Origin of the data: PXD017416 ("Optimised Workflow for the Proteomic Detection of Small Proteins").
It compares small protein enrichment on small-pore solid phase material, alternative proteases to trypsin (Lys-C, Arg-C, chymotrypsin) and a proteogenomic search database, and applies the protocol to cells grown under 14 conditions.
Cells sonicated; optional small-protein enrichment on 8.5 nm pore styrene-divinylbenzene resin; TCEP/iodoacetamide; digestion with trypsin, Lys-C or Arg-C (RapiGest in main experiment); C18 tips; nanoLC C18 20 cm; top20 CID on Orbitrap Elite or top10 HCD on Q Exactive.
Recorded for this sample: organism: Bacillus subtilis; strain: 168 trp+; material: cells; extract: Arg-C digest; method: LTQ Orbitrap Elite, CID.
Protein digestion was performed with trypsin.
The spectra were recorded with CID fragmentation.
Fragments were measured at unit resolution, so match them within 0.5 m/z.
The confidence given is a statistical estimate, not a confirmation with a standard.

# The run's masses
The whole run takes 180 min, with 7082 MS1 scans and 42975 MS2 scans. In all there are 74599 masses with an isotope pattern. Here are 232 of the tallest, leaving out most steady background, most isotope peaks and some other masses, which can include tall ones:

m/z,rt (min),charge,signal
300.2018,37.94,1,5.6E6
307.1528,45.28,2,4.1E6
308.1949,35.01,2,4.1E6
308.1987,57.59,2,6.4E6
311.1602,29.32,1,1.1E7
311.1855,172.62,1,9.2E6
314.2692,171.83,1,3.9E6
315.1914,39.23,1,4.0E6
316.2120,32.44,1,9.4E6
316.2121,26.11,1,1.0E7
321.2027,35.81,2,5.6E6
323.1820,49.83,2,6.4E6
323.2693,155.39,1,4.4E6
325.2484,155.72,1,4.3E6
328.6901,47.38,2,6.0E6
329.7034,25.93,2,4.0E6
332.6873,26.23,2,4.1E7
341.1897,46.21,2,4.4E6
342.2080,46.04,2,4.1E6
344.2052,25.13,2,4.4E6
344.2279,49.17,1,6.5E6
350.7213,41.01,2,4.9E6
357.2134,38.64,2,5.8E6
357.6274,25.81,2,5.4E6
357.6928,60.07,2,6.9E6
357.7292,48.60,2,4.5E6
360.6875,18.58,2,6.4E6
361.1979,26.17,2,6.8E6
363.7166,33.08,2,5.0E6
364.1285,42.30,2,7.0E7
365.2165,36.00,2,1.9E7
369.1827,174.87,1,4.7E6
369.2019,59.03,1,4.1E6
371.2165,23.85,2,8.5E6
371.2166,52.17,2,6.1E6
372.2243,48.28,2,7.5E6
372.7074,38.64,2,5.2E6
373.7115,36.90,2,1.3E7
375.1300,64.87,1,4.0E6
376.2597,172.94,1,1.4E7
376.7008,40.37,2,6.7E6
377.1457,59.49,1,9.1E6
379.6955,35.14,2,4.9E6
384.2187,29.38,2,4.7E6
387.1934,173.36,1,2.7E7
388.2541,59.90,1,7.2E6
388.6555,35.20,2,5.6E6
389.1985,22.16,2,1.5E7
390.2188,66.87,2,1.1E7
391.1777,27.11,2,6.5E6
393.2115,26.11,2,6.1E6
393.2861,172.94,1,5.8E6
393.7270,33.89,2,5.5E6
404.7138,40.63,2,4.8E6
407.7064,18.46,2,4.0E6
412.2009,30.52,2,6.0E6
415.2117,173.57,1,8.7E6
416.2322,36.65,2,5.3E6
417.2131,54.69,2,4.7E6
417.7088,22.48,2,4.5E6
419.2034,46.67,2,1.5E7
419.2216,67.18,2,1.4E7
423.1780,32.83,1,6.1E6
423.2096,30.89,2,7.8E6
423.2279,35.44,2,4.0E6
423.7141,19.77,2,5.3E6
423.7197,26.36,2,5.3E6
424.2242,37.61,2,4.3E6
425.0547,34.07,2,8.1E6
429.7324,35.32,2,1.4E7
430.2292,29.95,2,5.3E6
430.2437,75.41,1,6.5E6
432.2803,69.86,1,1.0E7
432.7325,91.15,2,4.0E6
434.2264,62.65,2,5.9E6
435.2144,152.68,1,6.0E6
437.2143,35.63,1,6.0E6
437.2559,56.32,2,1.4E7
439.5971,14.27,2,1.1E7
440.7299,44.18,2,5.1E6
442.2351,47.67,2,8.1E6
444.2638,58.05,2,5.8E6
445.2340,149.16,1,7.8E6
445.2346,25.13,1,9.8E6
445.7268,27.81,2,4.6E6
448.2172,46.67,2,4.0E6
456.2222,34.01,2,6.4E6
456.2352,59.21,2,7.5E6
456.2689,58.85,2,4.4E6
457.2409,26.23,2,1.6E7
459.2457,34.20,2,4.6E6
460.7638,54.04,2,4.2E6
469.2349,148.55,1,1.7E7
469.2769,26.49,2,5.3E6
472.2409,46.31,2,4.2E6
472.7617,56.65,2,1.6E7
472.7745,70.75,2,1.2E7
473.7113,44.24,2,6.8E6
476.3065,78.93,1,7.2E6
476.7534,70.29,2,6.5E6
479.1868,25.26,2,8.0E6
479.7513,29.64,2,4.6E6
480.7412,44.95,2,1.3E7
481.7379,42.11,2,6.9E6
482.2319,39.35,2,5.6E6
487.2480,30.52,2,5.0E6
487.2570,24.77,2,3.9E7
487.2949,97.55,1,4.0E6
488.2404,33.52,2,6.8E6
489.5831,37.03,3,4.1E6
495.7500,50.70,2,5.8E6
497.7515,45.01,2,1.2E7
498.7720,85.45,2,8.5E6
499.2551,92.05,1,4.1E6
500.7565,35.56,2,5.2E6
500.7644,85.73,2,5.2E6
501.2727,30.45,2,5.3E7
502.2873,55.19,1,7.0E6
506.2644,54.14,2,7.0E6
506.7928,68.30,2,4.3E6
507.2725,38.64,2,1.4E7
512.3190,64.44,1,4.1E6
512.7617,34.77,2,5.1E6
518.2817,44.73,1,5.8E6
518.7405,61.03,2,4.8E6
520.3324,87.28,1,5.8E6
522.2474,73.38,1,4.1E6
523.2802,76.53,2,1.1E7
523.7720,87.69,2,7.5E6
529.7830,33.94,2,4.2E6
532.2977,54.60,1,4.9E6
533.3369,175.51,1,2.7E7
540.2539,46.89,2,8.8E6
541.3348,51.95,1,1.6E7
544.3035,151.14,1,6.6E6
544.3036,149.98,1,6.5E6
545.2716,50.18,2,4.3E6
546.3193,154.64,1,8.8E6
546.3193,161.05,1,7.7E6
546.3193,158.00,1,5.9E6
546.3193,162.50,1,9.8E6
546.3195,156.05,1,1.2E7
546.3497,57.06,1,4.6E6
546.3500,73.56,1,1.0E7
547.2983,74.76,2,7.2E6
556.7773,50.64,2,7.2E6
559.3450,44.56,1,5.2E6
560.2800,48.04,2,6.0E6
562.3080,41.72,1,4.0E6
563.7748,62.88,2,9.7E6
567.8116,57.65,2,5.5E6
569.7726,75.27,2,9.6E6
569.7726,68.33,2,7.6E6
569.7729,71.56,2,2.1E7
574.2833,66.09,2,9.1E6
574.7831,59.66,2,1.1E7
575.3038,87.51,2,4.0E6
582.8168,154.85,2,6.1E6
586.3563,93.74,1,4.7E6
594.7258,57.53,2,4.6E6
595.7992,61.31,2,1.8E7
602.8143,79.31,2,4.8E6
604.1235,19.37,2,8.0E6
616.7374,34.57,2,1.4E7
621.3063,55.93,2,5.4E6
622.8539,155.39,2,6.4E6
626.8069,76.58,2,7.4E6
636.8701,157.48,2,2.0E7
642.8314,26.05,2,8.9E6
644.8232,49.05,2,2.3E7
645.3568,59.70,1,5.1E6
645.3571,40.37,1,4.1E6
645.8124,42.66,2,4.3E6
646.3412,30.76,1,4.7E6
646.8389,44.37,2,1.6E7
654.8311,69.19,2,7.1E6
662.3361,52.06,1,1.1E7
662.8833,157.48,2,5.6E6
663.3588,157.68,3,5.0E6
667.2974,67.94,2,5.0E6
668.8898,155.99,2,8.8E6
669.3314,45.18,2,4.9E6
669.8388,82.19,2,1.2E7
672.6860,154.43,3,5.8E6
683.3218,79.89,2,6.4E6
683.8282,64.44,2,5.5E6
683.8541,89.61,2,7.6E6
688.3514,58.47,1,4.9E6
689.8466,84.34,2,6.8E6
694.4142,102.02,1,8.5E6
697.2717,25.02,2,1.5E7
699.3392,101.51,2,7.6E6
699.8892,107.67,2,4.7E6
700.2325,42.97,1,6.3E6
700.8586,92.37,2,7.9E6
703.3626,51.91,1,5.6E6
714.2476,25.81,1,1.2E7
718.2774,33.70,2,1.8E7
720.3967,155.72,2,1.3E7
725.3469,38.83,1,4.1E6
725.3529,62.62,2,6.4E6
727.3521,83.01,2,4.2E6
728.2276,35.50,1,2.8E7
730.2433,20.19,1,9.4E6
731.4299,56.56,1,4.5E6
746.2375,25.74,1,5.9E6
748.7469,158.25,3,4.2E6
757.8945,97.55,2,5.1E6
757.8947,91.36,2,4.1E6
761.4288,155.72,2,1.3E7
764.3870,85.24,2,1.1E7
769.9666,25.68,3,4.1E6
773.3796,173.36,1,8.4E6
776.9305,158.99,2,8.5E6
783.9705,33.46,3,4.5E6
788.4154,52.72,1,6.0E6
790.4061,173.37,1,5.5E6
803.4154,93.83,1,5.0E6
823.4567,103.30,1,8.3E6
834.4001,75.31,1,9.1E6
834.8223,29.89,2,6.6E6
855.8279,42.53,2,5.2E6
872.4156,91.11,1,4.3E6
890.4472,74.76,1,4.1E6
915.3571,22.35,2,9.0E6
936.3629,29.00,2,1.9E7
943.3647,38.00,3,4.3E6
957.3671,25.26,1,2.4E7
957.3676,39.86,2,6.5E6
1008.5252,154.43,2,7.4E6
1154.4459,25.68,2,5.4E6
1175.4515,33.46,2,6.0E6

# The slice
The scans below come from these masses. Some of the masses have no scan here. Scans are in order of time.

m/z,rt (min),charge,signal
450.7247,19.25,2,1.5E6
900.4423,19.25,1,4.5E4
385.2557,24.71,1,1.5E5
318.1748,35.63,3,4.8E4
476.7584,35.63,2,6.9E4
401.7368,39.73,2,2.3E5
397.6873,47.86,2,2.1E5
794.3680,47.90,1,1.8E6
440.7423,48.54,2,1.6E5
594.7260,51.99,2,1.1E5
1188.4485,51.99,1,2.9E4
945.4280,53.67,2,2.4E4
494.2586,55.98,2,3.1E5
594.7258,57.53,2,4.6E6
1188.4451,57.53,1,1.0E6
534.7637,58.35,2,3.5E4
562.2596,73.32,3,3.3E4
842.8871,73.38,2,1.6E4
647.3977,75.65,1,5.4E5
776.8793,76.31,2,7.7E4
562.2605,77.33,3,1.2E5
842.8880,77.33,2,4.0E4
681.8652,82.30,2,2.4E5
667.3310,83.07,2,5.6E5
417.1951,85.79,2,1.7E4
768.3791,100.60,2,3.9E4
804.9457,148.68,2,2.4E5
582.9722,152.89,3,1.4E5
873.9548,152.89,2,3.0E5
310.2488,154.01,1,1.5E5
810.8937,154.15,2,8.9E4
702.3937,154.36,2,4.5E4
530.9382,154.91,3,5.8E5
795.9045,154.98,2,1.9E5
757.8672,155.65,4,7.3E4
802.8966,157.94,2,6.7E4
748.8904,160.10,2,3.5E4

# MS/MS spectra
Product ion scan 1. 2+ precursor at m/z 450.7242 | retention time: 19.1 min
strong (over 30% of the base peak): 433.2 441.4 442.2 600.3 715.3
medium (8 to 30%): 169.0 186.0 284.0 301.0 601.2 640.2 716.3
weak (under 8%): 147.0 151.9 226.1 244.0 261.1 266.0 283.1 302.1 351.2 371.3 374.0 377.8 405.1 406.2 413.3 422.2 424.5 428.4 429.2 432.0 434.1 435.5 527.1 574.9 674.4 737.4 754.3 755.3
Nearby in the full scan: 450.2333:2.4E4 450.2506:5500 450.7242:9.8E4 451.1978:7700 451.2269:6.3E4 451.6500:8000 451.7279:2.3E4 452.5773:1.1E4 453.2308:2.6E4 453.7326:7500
Suggested sequence: GQDPEINK
Certainty: high
Not ruled out: none close
Labelled peaks:
mz,ion
147.0,y1
169.0,b2-NH3
186.0,b2
244.0,y2-NH3
261.1,y2
283.1,b3-H2O
284.0,b3-NH3
301.0,b3
422.2,y7++
441.4,precursor-H2O++
527.1,b5
600.3,y5
601.2,y5 iso1
640.2,b6
715.3,y6
716.3,y6 iso1
754.3,b7

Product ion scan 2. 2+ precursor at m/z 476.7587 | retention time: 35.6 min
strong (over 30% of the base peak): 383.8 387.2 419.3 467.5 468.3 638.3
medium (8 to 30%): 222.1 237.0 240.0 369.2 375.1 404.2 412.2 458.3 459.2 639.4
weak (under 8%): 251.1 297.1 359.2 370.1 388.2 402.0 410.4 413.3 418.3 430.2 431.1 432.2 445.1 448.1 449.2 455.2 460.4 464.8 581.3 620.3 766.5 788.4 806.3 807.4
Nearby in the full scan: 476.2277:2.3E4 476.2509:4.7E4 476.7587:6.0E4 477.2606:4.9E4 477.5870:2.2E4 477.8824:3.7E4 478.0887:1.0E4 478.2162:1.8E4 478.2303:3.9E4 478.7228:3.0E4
Suggested sequence: DAKGTFSVK
Certainty: high
Not ruled out: none close
Labelled peaks:
mz,ion
237.0,b5++
297.1,b3-H2O
383.8,y7++
419.3,y8++
455.2,b5-H2O
467.5,precursor-H2O++
581.3,y5
638.3,y6
639.4,y6 iso1
766.5,y7
788.4,b8-H2O
806.3,b8
807.4,b8 iso1

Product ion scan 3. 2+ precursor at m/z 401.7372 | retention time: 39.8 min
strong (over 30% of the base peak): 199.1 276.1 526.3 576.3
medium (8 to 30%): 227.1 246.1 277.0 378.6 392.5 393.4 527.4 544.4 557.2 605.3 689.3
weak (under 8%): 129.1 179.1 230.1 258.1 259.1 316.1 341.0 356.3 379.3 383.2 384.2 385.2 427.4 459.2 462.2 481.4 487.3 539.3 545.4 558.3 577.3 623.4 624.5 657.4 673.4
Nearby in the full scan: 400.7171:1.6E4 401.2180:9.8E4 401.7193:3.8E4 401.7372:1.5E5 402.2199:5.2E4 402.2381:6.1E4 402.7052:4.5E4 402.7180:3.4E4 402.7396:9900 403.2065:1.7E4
Suggested sequence: ILNTDVK
Certainty: fairly high
Not ruled out: none close
Labelled peaks:
mz,ion
129.1,y1-H2O
199.1,a2
227.1,b2
246.1,y2
392.5,precursor-H2O++
462.2,y4
539.3,b5-H2O
557.2,b5
576.3,y5
577.3,y5 iso1
689.3,y6

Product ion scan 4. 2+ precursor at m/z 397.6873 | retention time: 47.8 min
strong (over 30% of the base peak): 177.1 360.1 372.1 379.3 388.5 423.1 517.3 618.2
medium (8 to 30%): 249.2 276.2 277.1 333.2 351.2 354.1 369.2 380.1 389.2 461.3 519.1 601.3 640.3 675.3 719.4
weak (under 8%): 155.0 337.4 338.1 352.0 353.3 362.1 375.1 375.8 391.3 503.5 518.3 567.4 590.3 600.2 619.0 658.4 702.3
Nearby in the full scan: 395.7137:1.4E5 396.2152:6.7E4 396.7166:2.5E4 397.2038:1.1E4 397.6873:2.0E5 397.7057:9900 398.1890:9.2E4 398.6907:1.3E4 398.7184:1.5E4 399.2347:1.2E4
Suggested sequence: ADGQFVTG
Certainty: high
Not ruled out: none close
Labelled peaks:
mz,ion
177.1,y2
276.2,y3
354.1,b4-H2O
372.1,b4
388.5,precursor-H2O++
423.1,y4
519.1,b5
600.2,b6-H2O
601.3,b6-NH3
618.2,b6
619.0,b6 iso1
702.3,b7-NH3
719.4,b7

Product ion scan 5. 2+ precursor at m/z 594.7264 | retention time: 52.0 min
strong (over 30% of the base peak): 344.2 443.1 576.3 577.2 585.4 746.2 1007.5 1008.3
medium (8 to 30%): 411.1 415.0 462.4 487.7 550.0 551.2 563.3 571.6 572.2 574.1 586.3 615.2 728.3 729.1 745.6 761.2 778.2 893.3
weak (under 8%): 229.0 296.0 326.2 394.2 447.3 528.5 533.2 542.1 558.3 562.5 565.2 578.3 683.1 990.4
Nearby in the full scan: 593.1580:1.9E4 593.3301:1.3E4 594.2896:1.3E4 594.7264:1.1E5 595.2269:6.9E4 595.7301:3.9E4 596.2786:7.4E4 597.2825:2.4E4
Suggested sequence: NNDVDGYDNY
Certainty: high
Not ruled out: none close
Labelled peaks:
mz,ion
229.0,b2
296.0,y2
326.2,b3-H2O
344.2,b3
394.2,y3-NH3
411.1,y3
443.1,b4
558.3,b5
574.1,y4
585.4,precursor-H2O++
615.2,b6
746.2,y6
761.2,b7-NH3
778.2,b7
893.3,b8
990.4,b9-NH3
1007.5,b9

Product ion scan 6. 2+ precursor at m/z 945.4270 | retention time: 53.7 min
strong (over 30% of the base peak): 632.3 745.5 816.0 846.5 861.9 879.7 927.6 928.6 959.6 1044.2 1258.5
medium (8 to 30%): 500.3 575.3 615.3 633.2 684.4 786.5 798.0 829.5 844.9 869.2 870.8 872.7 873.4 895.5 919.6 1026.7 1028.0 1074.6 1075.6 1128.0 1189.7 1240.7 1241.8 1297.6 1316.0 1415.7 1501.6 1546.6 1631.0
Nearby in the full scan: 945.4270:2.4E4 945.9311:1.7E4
Suggested sequence: AGGGTNNEDDLTLGGKEQN
Certainty: high
Not ruled out: none close
Labelled peaks:
mz,ion
500.3,y4-H2O
575.3,y5
615.3,y6-NH3
632.3,y6
633.2,y6 iso1
684.4,b8-NH3
745.5,y7
829.5,y8-NH3
846.5,y8
879.7,b18++
959.6,y9
1044.2,b11
1074.6,y10
1075.6,y10 iso1
1189.7,y11
1240.7,b13-H2O
1241.8,b13-H2O iso1
1258.5,b13
1297.6,b14-H2O
1415.7,y13-NH3
1546.6,y14

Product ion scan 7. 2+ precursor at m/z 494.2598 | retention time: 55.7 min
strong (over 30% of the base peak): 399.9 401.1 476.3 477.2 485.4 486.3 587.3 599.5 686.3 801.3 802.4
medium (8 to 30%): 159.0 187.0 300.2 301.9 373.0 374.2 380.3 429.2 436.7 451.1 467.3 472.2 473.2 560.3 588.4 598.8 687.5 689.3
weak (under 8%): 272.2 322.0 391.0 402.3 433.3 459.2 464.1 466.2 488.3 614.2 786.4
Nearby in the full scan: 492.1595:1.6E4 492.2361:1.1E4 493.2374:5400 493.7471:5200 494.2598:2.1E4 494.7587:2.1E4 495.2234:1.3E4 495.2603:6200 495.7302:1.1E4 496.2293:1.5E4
Suggested sequence: DADVNVNLK
Certainty: high
Not ruled out: none close
Labelled peaks:
mz,ion
159.0,a2
187.0,b2
301.9,b3
374.2,y3
436.7,y8++
473.2,y4
485.4,precursor-H2O++
587.3,y5
588.4,y5 iso1
614.2,b6
686.3,y6
687.5,y6 iso1
801.3,y7

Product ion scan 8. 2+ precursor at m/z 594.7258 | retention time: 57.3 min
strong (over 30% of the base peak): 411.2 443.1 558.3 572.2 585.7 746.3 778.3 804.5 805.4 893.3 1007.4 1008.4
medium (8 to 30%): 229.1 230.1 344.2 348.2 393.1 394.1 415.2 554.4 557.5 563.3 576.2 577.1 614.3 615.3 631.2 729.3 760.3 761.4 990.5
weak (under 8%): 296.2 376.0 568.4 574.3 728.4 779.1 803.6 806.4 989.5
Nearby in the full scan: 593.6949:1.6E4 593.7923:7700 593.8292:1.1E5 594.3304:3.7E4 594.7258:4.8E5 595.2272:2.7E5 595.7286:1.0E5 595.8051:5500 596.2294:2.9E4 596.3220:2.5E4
Same precursor as scan 5, but 5 min later. Recurring here: that scan's b6, b7, b8, b9, y2, y3, y4 and y6.
Suggested sequence: NNDVDGYDNY
Certainty: high
Not ruled out: none close
Labelled peaks:
mz,ion
229.1,b2
296.2,y2
344.2,b3
393.1,y3-H2O
394.1,y3-NH3
411.2,y3
415.2,a4
443.1,b4
558.3,b5
574.3,y4
585.7,precursor-H2O++
615.3,b6
631.2,y5
728.4,y6-H2O
729.3,y6-NH3
746.3,y6
760.3,b7-H2O
778.3,b7
779.1,b7 iso1
893.3,b8
989.5,b9-H2O
1007.4,b9

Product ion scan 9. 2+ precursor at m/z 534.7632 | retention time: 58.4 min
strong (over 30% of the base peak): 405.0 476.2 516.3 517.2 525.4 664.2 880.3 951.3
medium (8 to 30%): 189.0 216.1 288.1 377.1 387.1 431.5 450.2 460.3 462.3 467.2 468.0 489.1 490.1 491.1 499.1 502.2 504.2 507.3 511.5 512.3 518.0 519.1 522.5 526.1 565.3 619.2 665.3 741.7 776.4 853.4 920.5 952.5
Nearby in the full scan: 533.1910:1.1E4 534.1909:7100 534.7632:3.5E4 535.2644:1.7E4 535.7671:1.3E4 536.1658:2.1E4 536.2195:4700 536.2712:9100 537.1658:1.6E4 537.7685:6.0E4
Suggested sequence: SKAYDVSEAV
Certainty: high
Not ruled out: none close
Labelled peaks:
mz,ion
189.0,y2
216.1,b2
405.0,y4
450.2,b4
476.2,b9++
504.2,y5
525.4,precursor-H2O++
565.3,b5
619.2,y6
664.2,b6
665.3,b6 iso1
853.4,y8
880.3,b8
951.3,b9
952.5,b9 iso1

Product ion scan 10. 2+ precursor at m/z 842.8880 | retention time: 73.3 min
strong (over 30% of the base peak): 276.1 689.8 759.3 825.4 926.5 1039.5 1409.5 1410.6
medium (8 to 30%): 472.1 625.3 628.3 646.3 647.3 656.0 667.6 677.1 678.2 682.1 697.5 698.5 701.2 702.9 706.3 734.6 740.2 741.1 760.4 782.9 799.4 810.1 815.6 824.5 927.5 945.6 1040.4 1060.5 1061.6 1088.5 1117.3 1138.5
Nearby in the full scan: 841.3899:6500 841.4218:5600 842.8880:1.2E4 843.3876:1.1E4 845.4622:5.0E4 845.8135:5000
Suggested sequence: SSDEKVLGEDFSDTR
Certainty: high
Not ruled out: none close
Labelled peaks:
mz,ion
276.1,y2
625.3,y5
628.3,b6-H2O
646.3,b6
647.3,b6 iso1
698.5,y12++
740.2,y6
759.3,b7
760.4,b7 iso1
799.4,b8-NH3 or y14++
926.5,y8
927.5,y8 iso1
945.6,b9
1039.5,y9
1040.4,y9 iso1
1060.5,b10
1061.6,b10 iso1
1138.5,y10
1409.5,b13
1410.6,b13 iso1

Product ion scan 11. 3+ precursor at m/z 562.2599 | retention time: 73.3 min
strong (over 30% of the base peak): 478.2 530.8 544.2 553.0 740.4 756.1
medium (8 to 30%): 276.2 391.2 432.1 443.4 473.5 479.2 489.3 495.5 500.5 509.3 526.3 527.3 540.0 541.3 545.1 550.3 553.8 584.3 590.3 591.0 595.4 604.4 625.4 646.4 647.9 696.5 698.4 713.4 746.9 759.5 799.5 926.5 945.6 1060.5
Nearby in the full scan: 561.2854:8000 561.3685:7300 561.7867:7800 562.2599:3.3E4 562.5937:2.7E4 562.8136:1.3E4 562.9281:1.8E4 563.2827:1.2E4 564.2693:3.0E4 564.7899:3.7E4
The same neutral mass as scan 10, in a different charge state and at about the same time. The peaks in common include that scan's b7, b9, b10, y2, y5, y6, y8 and y12++.
Suggested sequence: SSDEKVLGEDFSDTR
Certainty: high
Not ruled out: none close
Labelled peaks:
mz,ion
276.2,y2
391.2,y3
473.5,b9++
478.2,y4
479.2,y4 iso1
530.8,b10++
595.4,b11-H2O++
604.4,b11++
625.4,y5
646.4,b6
647.9,b12++
696.5,b13-H2O++
698.4,y12++
740.4,y6
746.9,b14-H2O++ or y13-H2O++
756.1,y13++ or b14++
759.5,b7
799.5,y14++ or b8-NH3
926.5,y8
945.6,b9
1060.5,b10

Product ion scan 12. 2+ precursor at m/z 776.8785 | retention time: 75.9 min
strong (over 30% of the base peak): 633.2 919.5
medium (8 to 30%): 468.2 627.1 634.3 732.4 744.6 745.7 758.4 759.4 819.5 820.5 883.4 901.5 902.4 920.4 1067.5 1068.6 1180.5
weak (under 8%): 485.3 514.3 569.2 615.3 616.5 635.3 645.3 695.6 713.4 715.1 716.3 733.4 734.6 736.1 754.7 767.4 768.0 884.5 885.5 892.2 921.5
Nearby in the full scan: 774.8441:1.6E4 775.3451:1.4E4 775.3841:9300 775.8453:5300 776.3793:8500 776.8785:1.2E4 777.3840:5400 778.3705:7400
Suggested sequence: GQGEIFTSVPNQM[Oxidation]K at M+1
Certainty: fairly high
Not ruled out: none close
Labelled peaks:
mz,ion
468.2,b5-NH3
485.3,b5
633.2,y5
634.3,y5 iso1
732.4,y6
733.4,b7
767.4,precursor-H2O++
819.5,y7
820.5,b8
901.5,b9-H2O
919.5,b9
1067.5,y9
1068.6,y9 iso1
1180.5,y10

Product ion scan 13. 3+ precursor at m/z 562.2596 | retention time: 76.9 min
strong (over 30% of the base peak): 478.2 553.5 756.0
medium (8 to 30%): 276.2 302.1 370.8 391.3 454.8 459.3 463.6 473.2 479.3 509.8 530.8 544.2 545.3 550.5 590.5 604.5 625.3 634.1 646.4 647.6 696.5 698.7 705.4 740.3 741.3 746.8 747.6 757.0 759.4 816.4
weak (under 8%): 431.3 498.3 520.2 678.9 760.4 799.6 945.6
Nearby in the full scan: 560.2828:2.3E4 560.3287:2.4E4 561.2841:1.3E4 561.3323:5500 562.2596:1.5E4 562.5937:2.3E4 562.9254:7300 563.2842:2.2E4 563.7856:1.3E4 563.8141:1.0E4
The same precursor as scan 11, but 4 min later. The peaks in common include that scan's b10++, b11++, y2, y3, y4, y5, y6 and y12++.
Suggested sequence: SSDEKVLGEDFSDTR
Certainty: high
Not ruled out: none close
Labelled peaks:
mz,ion
276.2,y2
370.8,y6++
391.3,y3
463.6,y8++
473.2,b9++
478.2,y4
479.3,y4 iso1
520.2,y9++
530.8,b10++
604.5,b11++
625.3,y5
634.1,y11++
646.4,b6
696.5,b13-H2O++
698.7,y12++
705.4,b13++
740.3,y6
741.3,y6 iso1
746.8,b14-H2O++ or y13-H2O++
756.0,y13++ or b14++
759.4,b7
760.4,b7 iso1
799.6,y14++
816.4,b8
945.6,b9

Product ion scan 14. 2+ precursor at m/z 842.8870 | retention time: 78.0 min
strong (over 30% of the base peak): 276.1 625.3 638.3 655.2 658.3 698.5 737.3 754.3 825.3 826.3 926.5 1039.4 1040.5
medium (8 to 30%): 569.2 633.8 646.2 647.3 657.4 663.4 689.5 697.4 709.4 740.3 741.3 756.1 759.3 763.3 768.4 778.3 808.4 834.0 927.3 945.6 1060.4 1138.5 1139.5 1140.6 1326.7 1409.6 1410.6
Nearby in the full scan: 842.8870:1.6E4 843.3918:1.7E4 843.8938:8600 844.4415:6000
The same neutral mass as scan 11, at another charge, but 5 min later. The peaks in common include that scan's b7, b9, b10, y2, y5, y6, y8 and y12++.
Suggested sequence: SSDEKVLGEDFSDTR
Certainty: high
Not ruled out: none close
Labelled peaks:
mz,ion
276.1,y2
625.3,y5
633.8,y11++
646.2,b6
647.3,b6 iso1
689.5,y12-H2O++
698.5,y12++
740.3,y6
756.1,y13++ or b14++
759.3,b7
834.0,precursor-H2O++
926.5,y8
927.3,y8 iso1
945.6,b9
1039.4,y9
1040.5,y9 iso1
1060.4,b10
1138.5,y10
1139.5,y10 iso1
1409.6,b13
1410.6,b13 iso1

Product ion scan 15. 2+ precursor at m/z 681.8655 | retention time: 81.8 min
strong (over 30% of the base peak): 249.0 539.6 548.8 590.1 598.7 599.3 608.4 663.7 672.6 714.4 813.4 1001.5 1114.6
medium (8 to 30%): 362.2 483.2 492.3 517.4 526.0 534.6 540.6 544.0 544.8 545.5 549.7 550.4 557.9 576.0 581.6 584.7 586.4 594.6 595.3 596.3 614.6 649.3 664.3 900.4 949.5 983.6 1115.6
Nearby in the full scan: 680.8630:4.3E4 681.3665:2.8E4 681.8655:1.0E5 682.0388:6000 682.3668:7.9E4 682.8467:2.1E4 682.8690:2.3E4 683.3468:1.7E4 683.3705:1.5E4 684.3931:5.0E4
Suggested sequence: GRTVGSGVVSTITE
Certainty: high
Not ruled out: none close
Labelled peaks:
mz,ion
249.0,y2
362.2,y3
550.4,y5
557.9,b12++
608.4,b13++
649.3,y6
672.6,precursor-H2O++
714.4,b8
813.4,b9
900.4,b10
949.5,y10
1001.5,b11
1114.6,b12
1115.6,b12 iso1

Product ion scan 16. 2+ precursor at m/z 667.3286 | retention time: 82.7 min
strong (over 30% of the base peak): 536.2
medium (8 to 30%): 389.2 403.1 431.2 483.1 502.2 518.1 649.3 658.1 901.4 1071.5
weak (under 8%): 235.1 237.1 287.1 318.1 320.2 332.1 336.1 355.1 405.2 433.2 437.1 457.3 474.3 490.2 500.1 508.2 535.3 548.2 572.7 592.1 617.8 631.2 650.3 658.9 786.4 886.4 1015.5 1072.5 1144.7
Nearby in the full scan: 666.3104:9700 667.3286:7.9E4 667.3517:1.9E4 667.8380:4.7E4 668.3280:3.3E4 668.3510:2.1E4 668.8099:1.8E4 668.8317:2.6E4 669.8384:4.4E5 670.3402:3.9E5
Suggested sequence: VYGIDKPLEEGN
Certainty: fairly high
Not ruled out: none close
Labelled peaks:
mz,ion
235.1,a2
320.2,b3
405.2,a4
431.2,y4-NH3
433.2,b4
536.2,y10++
548.2,b5
617.8,y11++
786.4,y7
886.4,b8
901.4,y8
1015.5,b9
1071.5,y10
1072.5,y10 iso1
1144.7,b10

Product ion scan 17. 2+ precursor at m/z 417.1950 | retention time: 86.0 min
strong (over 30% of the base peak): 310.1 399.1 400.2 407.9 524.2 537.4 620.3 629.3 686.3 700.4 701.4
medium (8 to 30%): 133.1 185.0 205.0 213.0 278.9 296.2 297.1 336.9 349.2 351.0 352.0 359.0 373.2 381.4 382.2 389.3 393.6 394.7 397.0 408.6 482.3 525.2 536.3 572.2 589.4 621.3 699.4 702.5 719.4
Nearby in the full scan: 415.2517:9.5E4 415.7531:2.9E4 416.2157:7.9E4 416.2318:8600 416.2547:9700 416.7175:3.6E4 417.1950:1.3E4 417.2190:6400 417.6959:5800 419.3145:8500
Suggested sequence: FGFGDYK
Certainty: fairly high
Not ruled out: none close
Labelled peaks:
mz,ion
205.0,b2
310.1,y2
407.9,precursor-H2O++
482.3,y4
524.2,b5
525.2,b5 iso1
629.3,y5
686.3,y6

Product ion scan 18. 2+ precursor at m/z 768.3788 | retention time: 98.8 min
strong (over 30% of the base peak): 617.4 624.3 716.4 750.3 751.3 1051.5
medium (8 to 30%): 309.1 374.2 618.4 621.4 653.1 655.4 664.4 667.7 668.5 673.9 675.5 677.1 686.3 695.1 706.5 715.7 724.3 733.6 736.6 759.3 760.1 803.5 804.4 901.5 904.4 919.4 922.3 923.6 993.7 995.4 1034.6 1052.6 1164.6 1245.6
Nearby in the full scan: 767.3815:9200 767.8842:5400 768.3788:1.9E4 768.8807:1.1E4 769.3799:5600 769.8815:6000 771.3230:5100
Suggested sequence: GQGEIFTSVPNQMK
Certainty: high
Not ruled out: none close
Labelled peaks:
mz,ion
617.4,y5
618.4,y5 iso1
716.4,y6
759.3,precursor-H2O++
803.5,y7
804.4,y7 iso1
901.5,b9-H2O
904.4,y8
919.4,b9
1051.5,y9
1052.6,y9 iso1
1164.6,y10

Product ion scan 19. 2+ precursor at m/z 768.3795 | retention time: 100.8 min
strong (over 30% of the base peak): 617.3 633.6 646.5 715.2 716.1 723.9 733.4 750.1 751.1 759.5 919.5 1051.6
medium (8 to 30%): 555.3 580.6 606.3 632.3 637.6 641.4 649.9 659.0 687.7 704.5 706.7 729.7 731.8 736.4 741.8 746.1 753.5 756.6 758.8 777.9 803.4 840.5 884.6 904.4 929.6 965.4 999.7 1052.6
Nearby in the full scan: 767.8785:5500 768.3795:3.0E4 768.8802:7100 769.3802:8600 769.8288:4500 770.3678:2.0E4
Same precursor as scan 18, but 2 min later. The peaks in common include that scan's b9, y5, y7, y8 and y9.
Suggested sequence: GQGEIFTSVPNQMK
Certainty: medium
Not ruled out: none close
Labelled peaks:
mz,ion
617.3,y5
632.3,b6
733.4,b7
759.5,precursor-H2O++
803.4,y7
904.4,y8
919.5,b9
1051.6,y9
1052.6,y9 iso1

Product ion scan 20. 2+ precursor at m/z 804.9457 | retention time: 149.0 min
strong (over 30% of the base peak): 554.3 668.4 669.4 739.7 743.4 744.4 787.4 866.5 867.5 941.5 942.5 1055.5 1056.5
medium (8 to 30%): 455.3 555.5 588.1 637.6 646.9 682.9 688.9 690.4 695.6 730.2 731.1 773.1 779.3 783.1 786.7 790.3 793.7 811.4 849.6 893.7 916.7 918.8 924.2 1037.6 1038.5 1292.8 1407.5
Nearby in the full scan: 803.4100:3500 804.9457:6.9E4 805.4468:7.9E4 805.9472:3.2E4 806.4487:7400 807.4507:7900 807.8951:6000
Suggested sequence: LIDIVNPTPQTVDAL
Certainty: fairly high
Not ruled out: none close
Labelled peaks:
mz,ion
455.3,b4
554.3,b5
668.4,b6
743.4,y7
866.5,b8
941.5,y9
942.5,y9 iso1
1037.6,y10-H2O
1038.5,y10-NH3
1055.5,y10

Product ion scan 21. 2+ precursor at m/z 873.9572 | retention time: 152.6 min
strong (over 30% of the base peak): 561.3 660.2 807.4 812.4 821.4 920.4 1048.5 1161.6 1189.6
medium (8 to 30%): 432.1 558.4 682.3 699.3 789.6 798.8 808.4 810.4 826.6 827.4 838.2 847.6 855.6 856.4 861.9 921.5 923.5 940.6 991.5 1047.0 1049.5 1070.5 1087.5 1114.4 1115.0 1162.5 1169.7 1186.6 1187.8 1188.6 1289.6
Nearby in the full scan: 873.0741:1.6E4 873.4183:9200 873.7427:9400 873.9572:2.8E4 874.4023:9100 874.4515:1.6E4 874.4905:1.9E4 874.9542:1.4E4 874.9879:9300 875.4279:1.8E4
Suggested sequence: ITNEQLGALFVEEQR
Certainty: high
Not ruled out: none close
Labelled peaks:
mz,ion
432.1,y3
558.4,a5
561.3,y4
660.2,y5
682.3,b6-NH3
699.3,b6
807.4,y6
808.4,y6 iso1
810.4,b8-NH3
827.4,b8
920.4,y7
921.5,y7 iso1
923.5,b9-NH3
940.6,b9
991.5,y8
1048.5,y9
1049.5,y9 iso1
1070.5,b10-NH3
1087.5,b10
1161.6,y10
1162.5,y10 iso1
1186.6,b11
1289.6,y11

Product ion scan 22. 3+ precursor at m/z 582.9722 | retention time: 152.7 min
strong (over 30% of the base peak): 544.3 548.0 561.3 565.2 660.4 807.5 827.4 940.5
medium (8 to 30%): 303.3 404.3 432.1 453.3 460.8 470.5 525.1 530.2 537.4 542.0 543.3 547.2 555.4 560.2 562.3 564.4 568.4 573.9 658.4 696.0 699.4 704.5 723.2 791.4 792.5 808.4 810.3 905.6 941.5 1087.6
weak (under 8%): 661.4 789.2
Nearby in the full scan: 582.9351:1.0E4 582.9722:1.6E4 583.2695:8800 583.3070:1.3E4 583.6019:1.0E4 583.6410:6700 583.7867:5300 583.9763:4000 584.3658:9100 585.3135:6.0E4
Same neutral mass as scan 21, in a different charge state and at about the same time. Recurring here: that scan's b6, b8, b9, b10, y3, y4, y5 and y6.
Suggested sequence: ITNEQLGALFVEEQR
Certainty: high
Not ruled out: none close
Labelled peaks:
mz,ion
303.3,y2
404.3,y6++
432.1,y3
460.8,y7++
525.1,y9++
543.3,y4-H2O
544.3,b10++
561.3,y4
562.3,y4 iso1
658.4,b12++
660.4,y5
661.4,y5 iso1
699.4,b6
723.2,b13++
789.2,y6-H2O
807.5,y6
808.4,y6 iso1
827.4,b8
940.5,b9
941.5,b9 iso1
1087.6,b10

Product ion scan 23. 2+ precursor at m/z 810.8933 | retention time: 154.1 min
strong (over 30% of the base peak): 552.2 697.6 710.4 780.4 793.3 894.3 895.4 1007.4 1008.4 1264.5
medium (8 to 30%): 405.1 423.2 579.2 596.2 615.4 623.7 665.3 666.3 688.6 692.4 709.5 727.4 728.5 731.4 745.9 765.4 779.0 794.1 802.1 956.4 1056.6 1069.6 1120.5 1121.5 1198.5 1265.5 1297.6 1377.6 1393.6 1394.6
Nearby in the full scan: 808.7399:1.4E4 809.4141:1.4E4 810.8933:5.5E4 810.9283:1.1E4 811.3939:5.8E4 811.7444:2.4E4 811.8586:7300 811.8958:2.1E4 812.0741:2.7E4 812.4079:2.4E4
Suggested sequence: NLEGSLLNDIEEM[Oxidation]K
Certainty: high
Not ruled out: none close
Labelled peaks:
mz,ion
405.1,y3-H2O
423.2,y3
552.2,y4
596.2,b6-H2O
665.3,y5
697.6,y12++
710.4,b7-NH3
727.4,b7
780.4,y6
802.1,precursor-H2O++
894.3,y7
895.4,y7 iso1
956.4,b9
1007.4,y8
1008.4,y8 iso1
1069.6,b10
1120.5,y9
1121.5,y9 iso1
1198.5,b11
1264.5,y11
1265.5,y11 iso1
1393.6,y12
1394.6,y12 iso1

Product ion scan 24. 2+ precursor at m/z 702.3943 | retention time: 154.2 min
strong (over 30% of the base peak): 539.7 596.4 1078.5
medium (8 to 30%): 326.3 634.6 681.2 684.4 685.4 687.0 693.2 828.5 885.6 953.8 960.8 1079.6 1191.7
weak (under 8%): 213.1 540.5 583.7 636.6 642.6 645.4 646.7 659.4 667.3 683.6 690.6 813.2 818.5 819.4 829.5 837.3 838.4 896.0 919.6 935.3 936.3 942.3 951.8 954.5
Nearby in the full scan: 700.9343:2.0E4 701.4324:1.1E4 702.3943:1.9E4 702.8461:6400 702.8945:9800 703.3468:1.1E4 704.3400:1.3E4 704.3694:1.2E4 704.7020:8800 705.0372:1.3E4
Suggested sequence: VILPYNEISDLK
Certainty: medium
Not ruled out: none close
Labelled peaks:
mz,ion
213.1,b2
326.3,b3
539.7,y9++
596.4,y10++
693.2,precursor-H2O++
818.5,y7
1078.5,y9
1079.6,y9 iso1
1191.7,y10

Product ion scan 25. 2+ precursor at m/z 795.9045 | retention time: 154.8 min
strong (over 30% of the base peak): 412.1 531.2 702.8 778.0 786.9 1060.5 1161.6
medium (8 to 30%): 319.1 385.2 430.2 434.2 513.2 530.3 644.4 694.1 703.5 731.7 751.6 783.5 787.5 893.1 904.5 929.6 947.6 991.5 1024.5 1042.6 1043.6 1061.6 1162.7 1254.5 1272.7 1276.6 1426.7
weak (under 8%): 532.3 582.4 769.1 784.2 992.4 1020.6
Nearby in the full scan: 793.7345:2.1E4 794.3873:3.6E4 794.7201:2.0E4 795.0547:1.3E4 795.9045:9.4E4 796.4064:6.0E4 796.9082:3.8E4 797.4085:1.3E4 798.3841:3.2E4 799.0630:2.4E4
Suggested sequence: EGKN[Deamidated]GLSIFLPN[Deamidated]GDK
Certainty: high
Not ruled out: none close
Labelled peaks:
mz,ion
319.1,y3
412.1,b4-H2O
430.2,b4
434.2,y4
513.2,y5-H2O
531.2,y5
532.3,y5 iso1
582.4,b6-H2O
644.4,y6
694.1,y13-H2O++
702.8,y13++
731.7,y14++
783.5,b8-NH3
786.9,precursor-H2O++
904.5,y8
947.6,b9
991.5,y9
992.4,y9 iso1
1042.6,b10-H2O
1060.5,b10
1061.6,b10 iso1
1161.6,y11
1162.7,y11 iso1
1254.5,b12-H2O
1272.7,b12
1276.6,y12
1426.7,b14-H2O

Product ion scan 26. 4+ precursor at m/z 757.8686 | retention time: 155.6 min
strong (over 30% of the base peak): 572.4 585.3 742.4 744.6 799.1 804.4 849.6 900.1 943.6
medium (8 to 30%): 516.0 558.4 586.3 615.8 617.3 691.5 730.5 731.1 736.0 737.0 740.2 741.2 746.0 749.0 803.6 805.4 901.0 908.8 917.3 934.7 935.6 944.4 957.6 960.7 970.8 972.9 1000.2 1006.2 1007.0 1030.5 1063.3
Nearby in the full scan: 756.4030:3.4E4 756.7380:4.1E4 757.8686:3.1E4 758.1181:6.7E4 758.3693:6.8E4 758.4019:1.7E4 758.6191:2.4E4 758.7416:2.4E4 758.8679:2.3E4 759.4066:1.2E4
Suggested sequence: LDGKNEFPEISTTSKYEANM[Oxidation]GDPEVLK
Certainty: high
Not ruled out: none close
Labelled peaks:
mz,ion
516.0,b9++
572.4,b10++
585.3,y5
586.3,y5 iso1
615.8,b11++
691.5,y12++
742.4,y20+++
799.1,y14++
804.4,b7
805.4,b7 iso1
849.6,y15++
900.1,y16++
943.6,y17++
970.8,b17++
1000.2,y18++
1006.2,b18++
1030.5,b9
1063.3,b19++

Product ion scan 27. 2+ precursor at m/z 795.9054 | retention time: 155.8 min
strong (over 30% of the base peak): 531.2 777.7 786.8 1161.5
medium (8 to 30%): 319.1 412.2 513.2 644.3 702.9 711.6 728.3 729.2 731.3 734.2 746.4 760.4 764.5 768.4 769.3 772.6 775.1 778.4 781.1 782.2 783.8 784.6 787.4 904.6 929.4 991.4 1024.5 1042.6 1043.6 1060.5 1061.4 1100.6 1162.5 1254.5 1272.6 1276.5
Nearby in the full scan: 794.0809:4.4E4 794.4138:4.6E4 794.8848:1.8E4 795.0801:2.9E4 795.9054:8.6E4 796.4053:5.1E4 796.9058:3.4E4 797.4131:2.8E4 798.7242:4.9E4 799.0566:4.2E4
Same precursor as scan 25. The peaks in common include that scan's y3, y5, y6, y9, y11, y12, y13++ and y14++.
Suggested sequence: EGKN[Deamidated]GLSIFLPN[Deamidated]GDK
Certainty: fairly high
Not ruled out: none close
Labelled peaks:
mz,ion
319.1,y3
412.2,b4-H2O
513.2,y5-H2O
531.2,y5
644.3,y6
702.9,y13++
731.3,y14++
786.8,precursor-H2O++
929.4,b9-H2O
991.4,y9
1060.5,b10
1061.4,b10 iso1
1161.5,y11
1162.5,y11 iso1
1254.5,b12-H2O
1272.6,b12
1276.5,y12

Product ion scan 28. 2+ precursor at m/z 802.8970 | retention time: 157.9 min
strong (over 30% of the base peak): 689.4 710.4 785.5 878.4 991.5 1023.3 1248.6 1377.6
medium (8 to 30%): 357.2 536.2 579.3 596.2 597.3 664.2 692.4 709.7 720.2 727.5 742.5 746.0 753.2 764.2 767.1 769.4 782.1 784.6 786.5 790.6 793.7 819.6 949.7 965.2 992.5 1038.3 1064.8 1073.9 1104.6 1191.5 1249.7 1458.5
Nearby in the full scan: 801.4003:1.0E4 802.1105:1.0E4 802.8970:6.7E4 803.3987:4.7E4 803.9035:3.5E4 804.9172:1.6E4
Compared with scan 23, this peptide measures about 15.99 Da lighter. Moved by the same mass: scan 23's y4 to 536.2, y6 to 764.2, y7 to 878.4, y8 to 991.5, y9 to 1104.6.
Suggested sequence: NLEGSLLNDIEEMK
Certainty: high
Not ruled out: none close
Labelled peaks:
mz,ion
357.2,b3
536.2,y4
596.2,b6-H2O or y10++
689.4,y12++
710.4,b7-NH3
746.0,y13++
764.2,y6
793.7,precursor-H2O++
878.4,y7
991.5,y8
992.5,y8 iso1
1104.6,y9
1191.5,y10
1248.6,y11
1249.7,y11 iso1
1377.6,y12
1458.5,b13

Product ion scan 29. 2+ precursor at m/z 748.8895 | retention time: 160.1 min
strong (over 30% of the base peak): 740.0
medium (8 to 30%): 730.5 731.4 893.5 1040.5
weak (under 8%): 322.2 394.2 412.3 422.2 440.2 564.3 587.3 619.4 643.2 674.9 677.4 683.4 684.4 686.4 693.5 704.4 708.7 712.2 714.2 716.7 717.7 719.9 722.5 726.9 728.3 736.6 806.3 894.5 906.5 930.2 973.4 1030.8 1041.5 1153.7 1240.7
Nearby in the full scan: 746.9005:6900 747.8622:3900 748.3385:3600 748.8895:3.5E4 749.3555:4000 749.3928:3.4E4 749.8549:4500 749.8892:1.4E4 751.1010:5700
Suggested sequence: QQSIFSLEELFR
Certainty: high
Not ruled out: none close
Labelled peaks:
mz,ion
322.2,y2
440.2,b4-NH3
564.3,y4
587.3,b5-NH3
693.5,y5
740.0,precursor-H2O++
893.5,y7
894.5,y7 iso1
1040.5,y8
1041.5,y8 iso1
1153.7,y9
1240.7,y10

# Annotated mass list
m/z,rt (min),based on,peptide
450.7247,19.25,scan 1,GQDPEINK
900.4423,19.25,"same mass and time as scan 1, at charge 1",GQDPEINK
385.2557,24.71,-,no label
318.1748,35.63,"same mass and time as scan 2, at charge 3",DAKGTFSVK
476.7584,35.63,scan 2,DAKGTFSVK
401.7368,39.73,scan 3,ILNTDVK
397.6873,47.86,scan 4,ADGQFVTG
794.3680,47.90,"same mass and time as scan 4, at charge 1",ADGQFVTG
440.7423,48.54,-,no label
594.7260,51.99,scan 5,NNDVDGYDNY
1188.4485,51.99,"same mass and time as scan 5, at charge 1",NNDVDGYDNY
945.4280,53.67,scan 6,AGGGTNNEDDLTLGGKEQN
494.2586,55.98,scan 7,DADVNVNLK
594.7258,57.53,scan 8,NNDVDGYDNY
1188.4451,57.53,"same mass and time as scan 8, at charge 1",NNDVDGYDNY
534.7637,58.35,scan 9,SKAYDVSEAV
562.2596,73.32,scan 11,SSDEKVLGEDFSDTR
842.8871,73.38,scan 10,SSDEKVLGEDFSDTR
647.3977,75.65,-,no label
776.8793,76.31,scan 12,GQGEIFTSVPNQM[Oxidation]K at M+1
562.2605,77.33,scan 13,SSDEKVLGEDFSDTR
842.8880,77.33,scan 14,SSDEKVLGEDFSDTR
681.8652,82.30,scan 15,GRTVGSGVVSTITE
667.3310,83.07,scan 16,VYGIDKPLEEGN
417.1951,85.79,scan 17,FGFGDYK
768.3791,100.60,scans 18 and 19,GQGEIFTSVPNQMK
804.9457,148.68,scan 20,LIDIVNPTPQTVDAL
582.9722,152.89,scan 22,ITNEQLGALFVEEQR
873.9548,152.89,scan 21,ITNEQLGALFVEEQR
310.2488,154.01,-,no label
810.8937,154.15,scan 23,NLEGSLLNDIEEM[Oxidation]K
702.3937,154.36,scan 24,VILPYNEISDLK (uncertain)
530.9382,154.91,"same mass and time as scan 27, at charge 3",EGKN[Deamidated]GLSIFLPN[Deamidated]GDK
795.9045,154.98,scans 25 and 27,EGKN[Deamidated]GLSIFLPN[Deamidated]GDK
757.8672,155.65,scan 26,LDGKNEFPEISTTSKYEANM[Oxidation]GDPEVLK
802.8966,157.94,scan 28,NLEGSLLNDIEEMK
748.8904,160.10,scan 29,QQSIFSLEELFR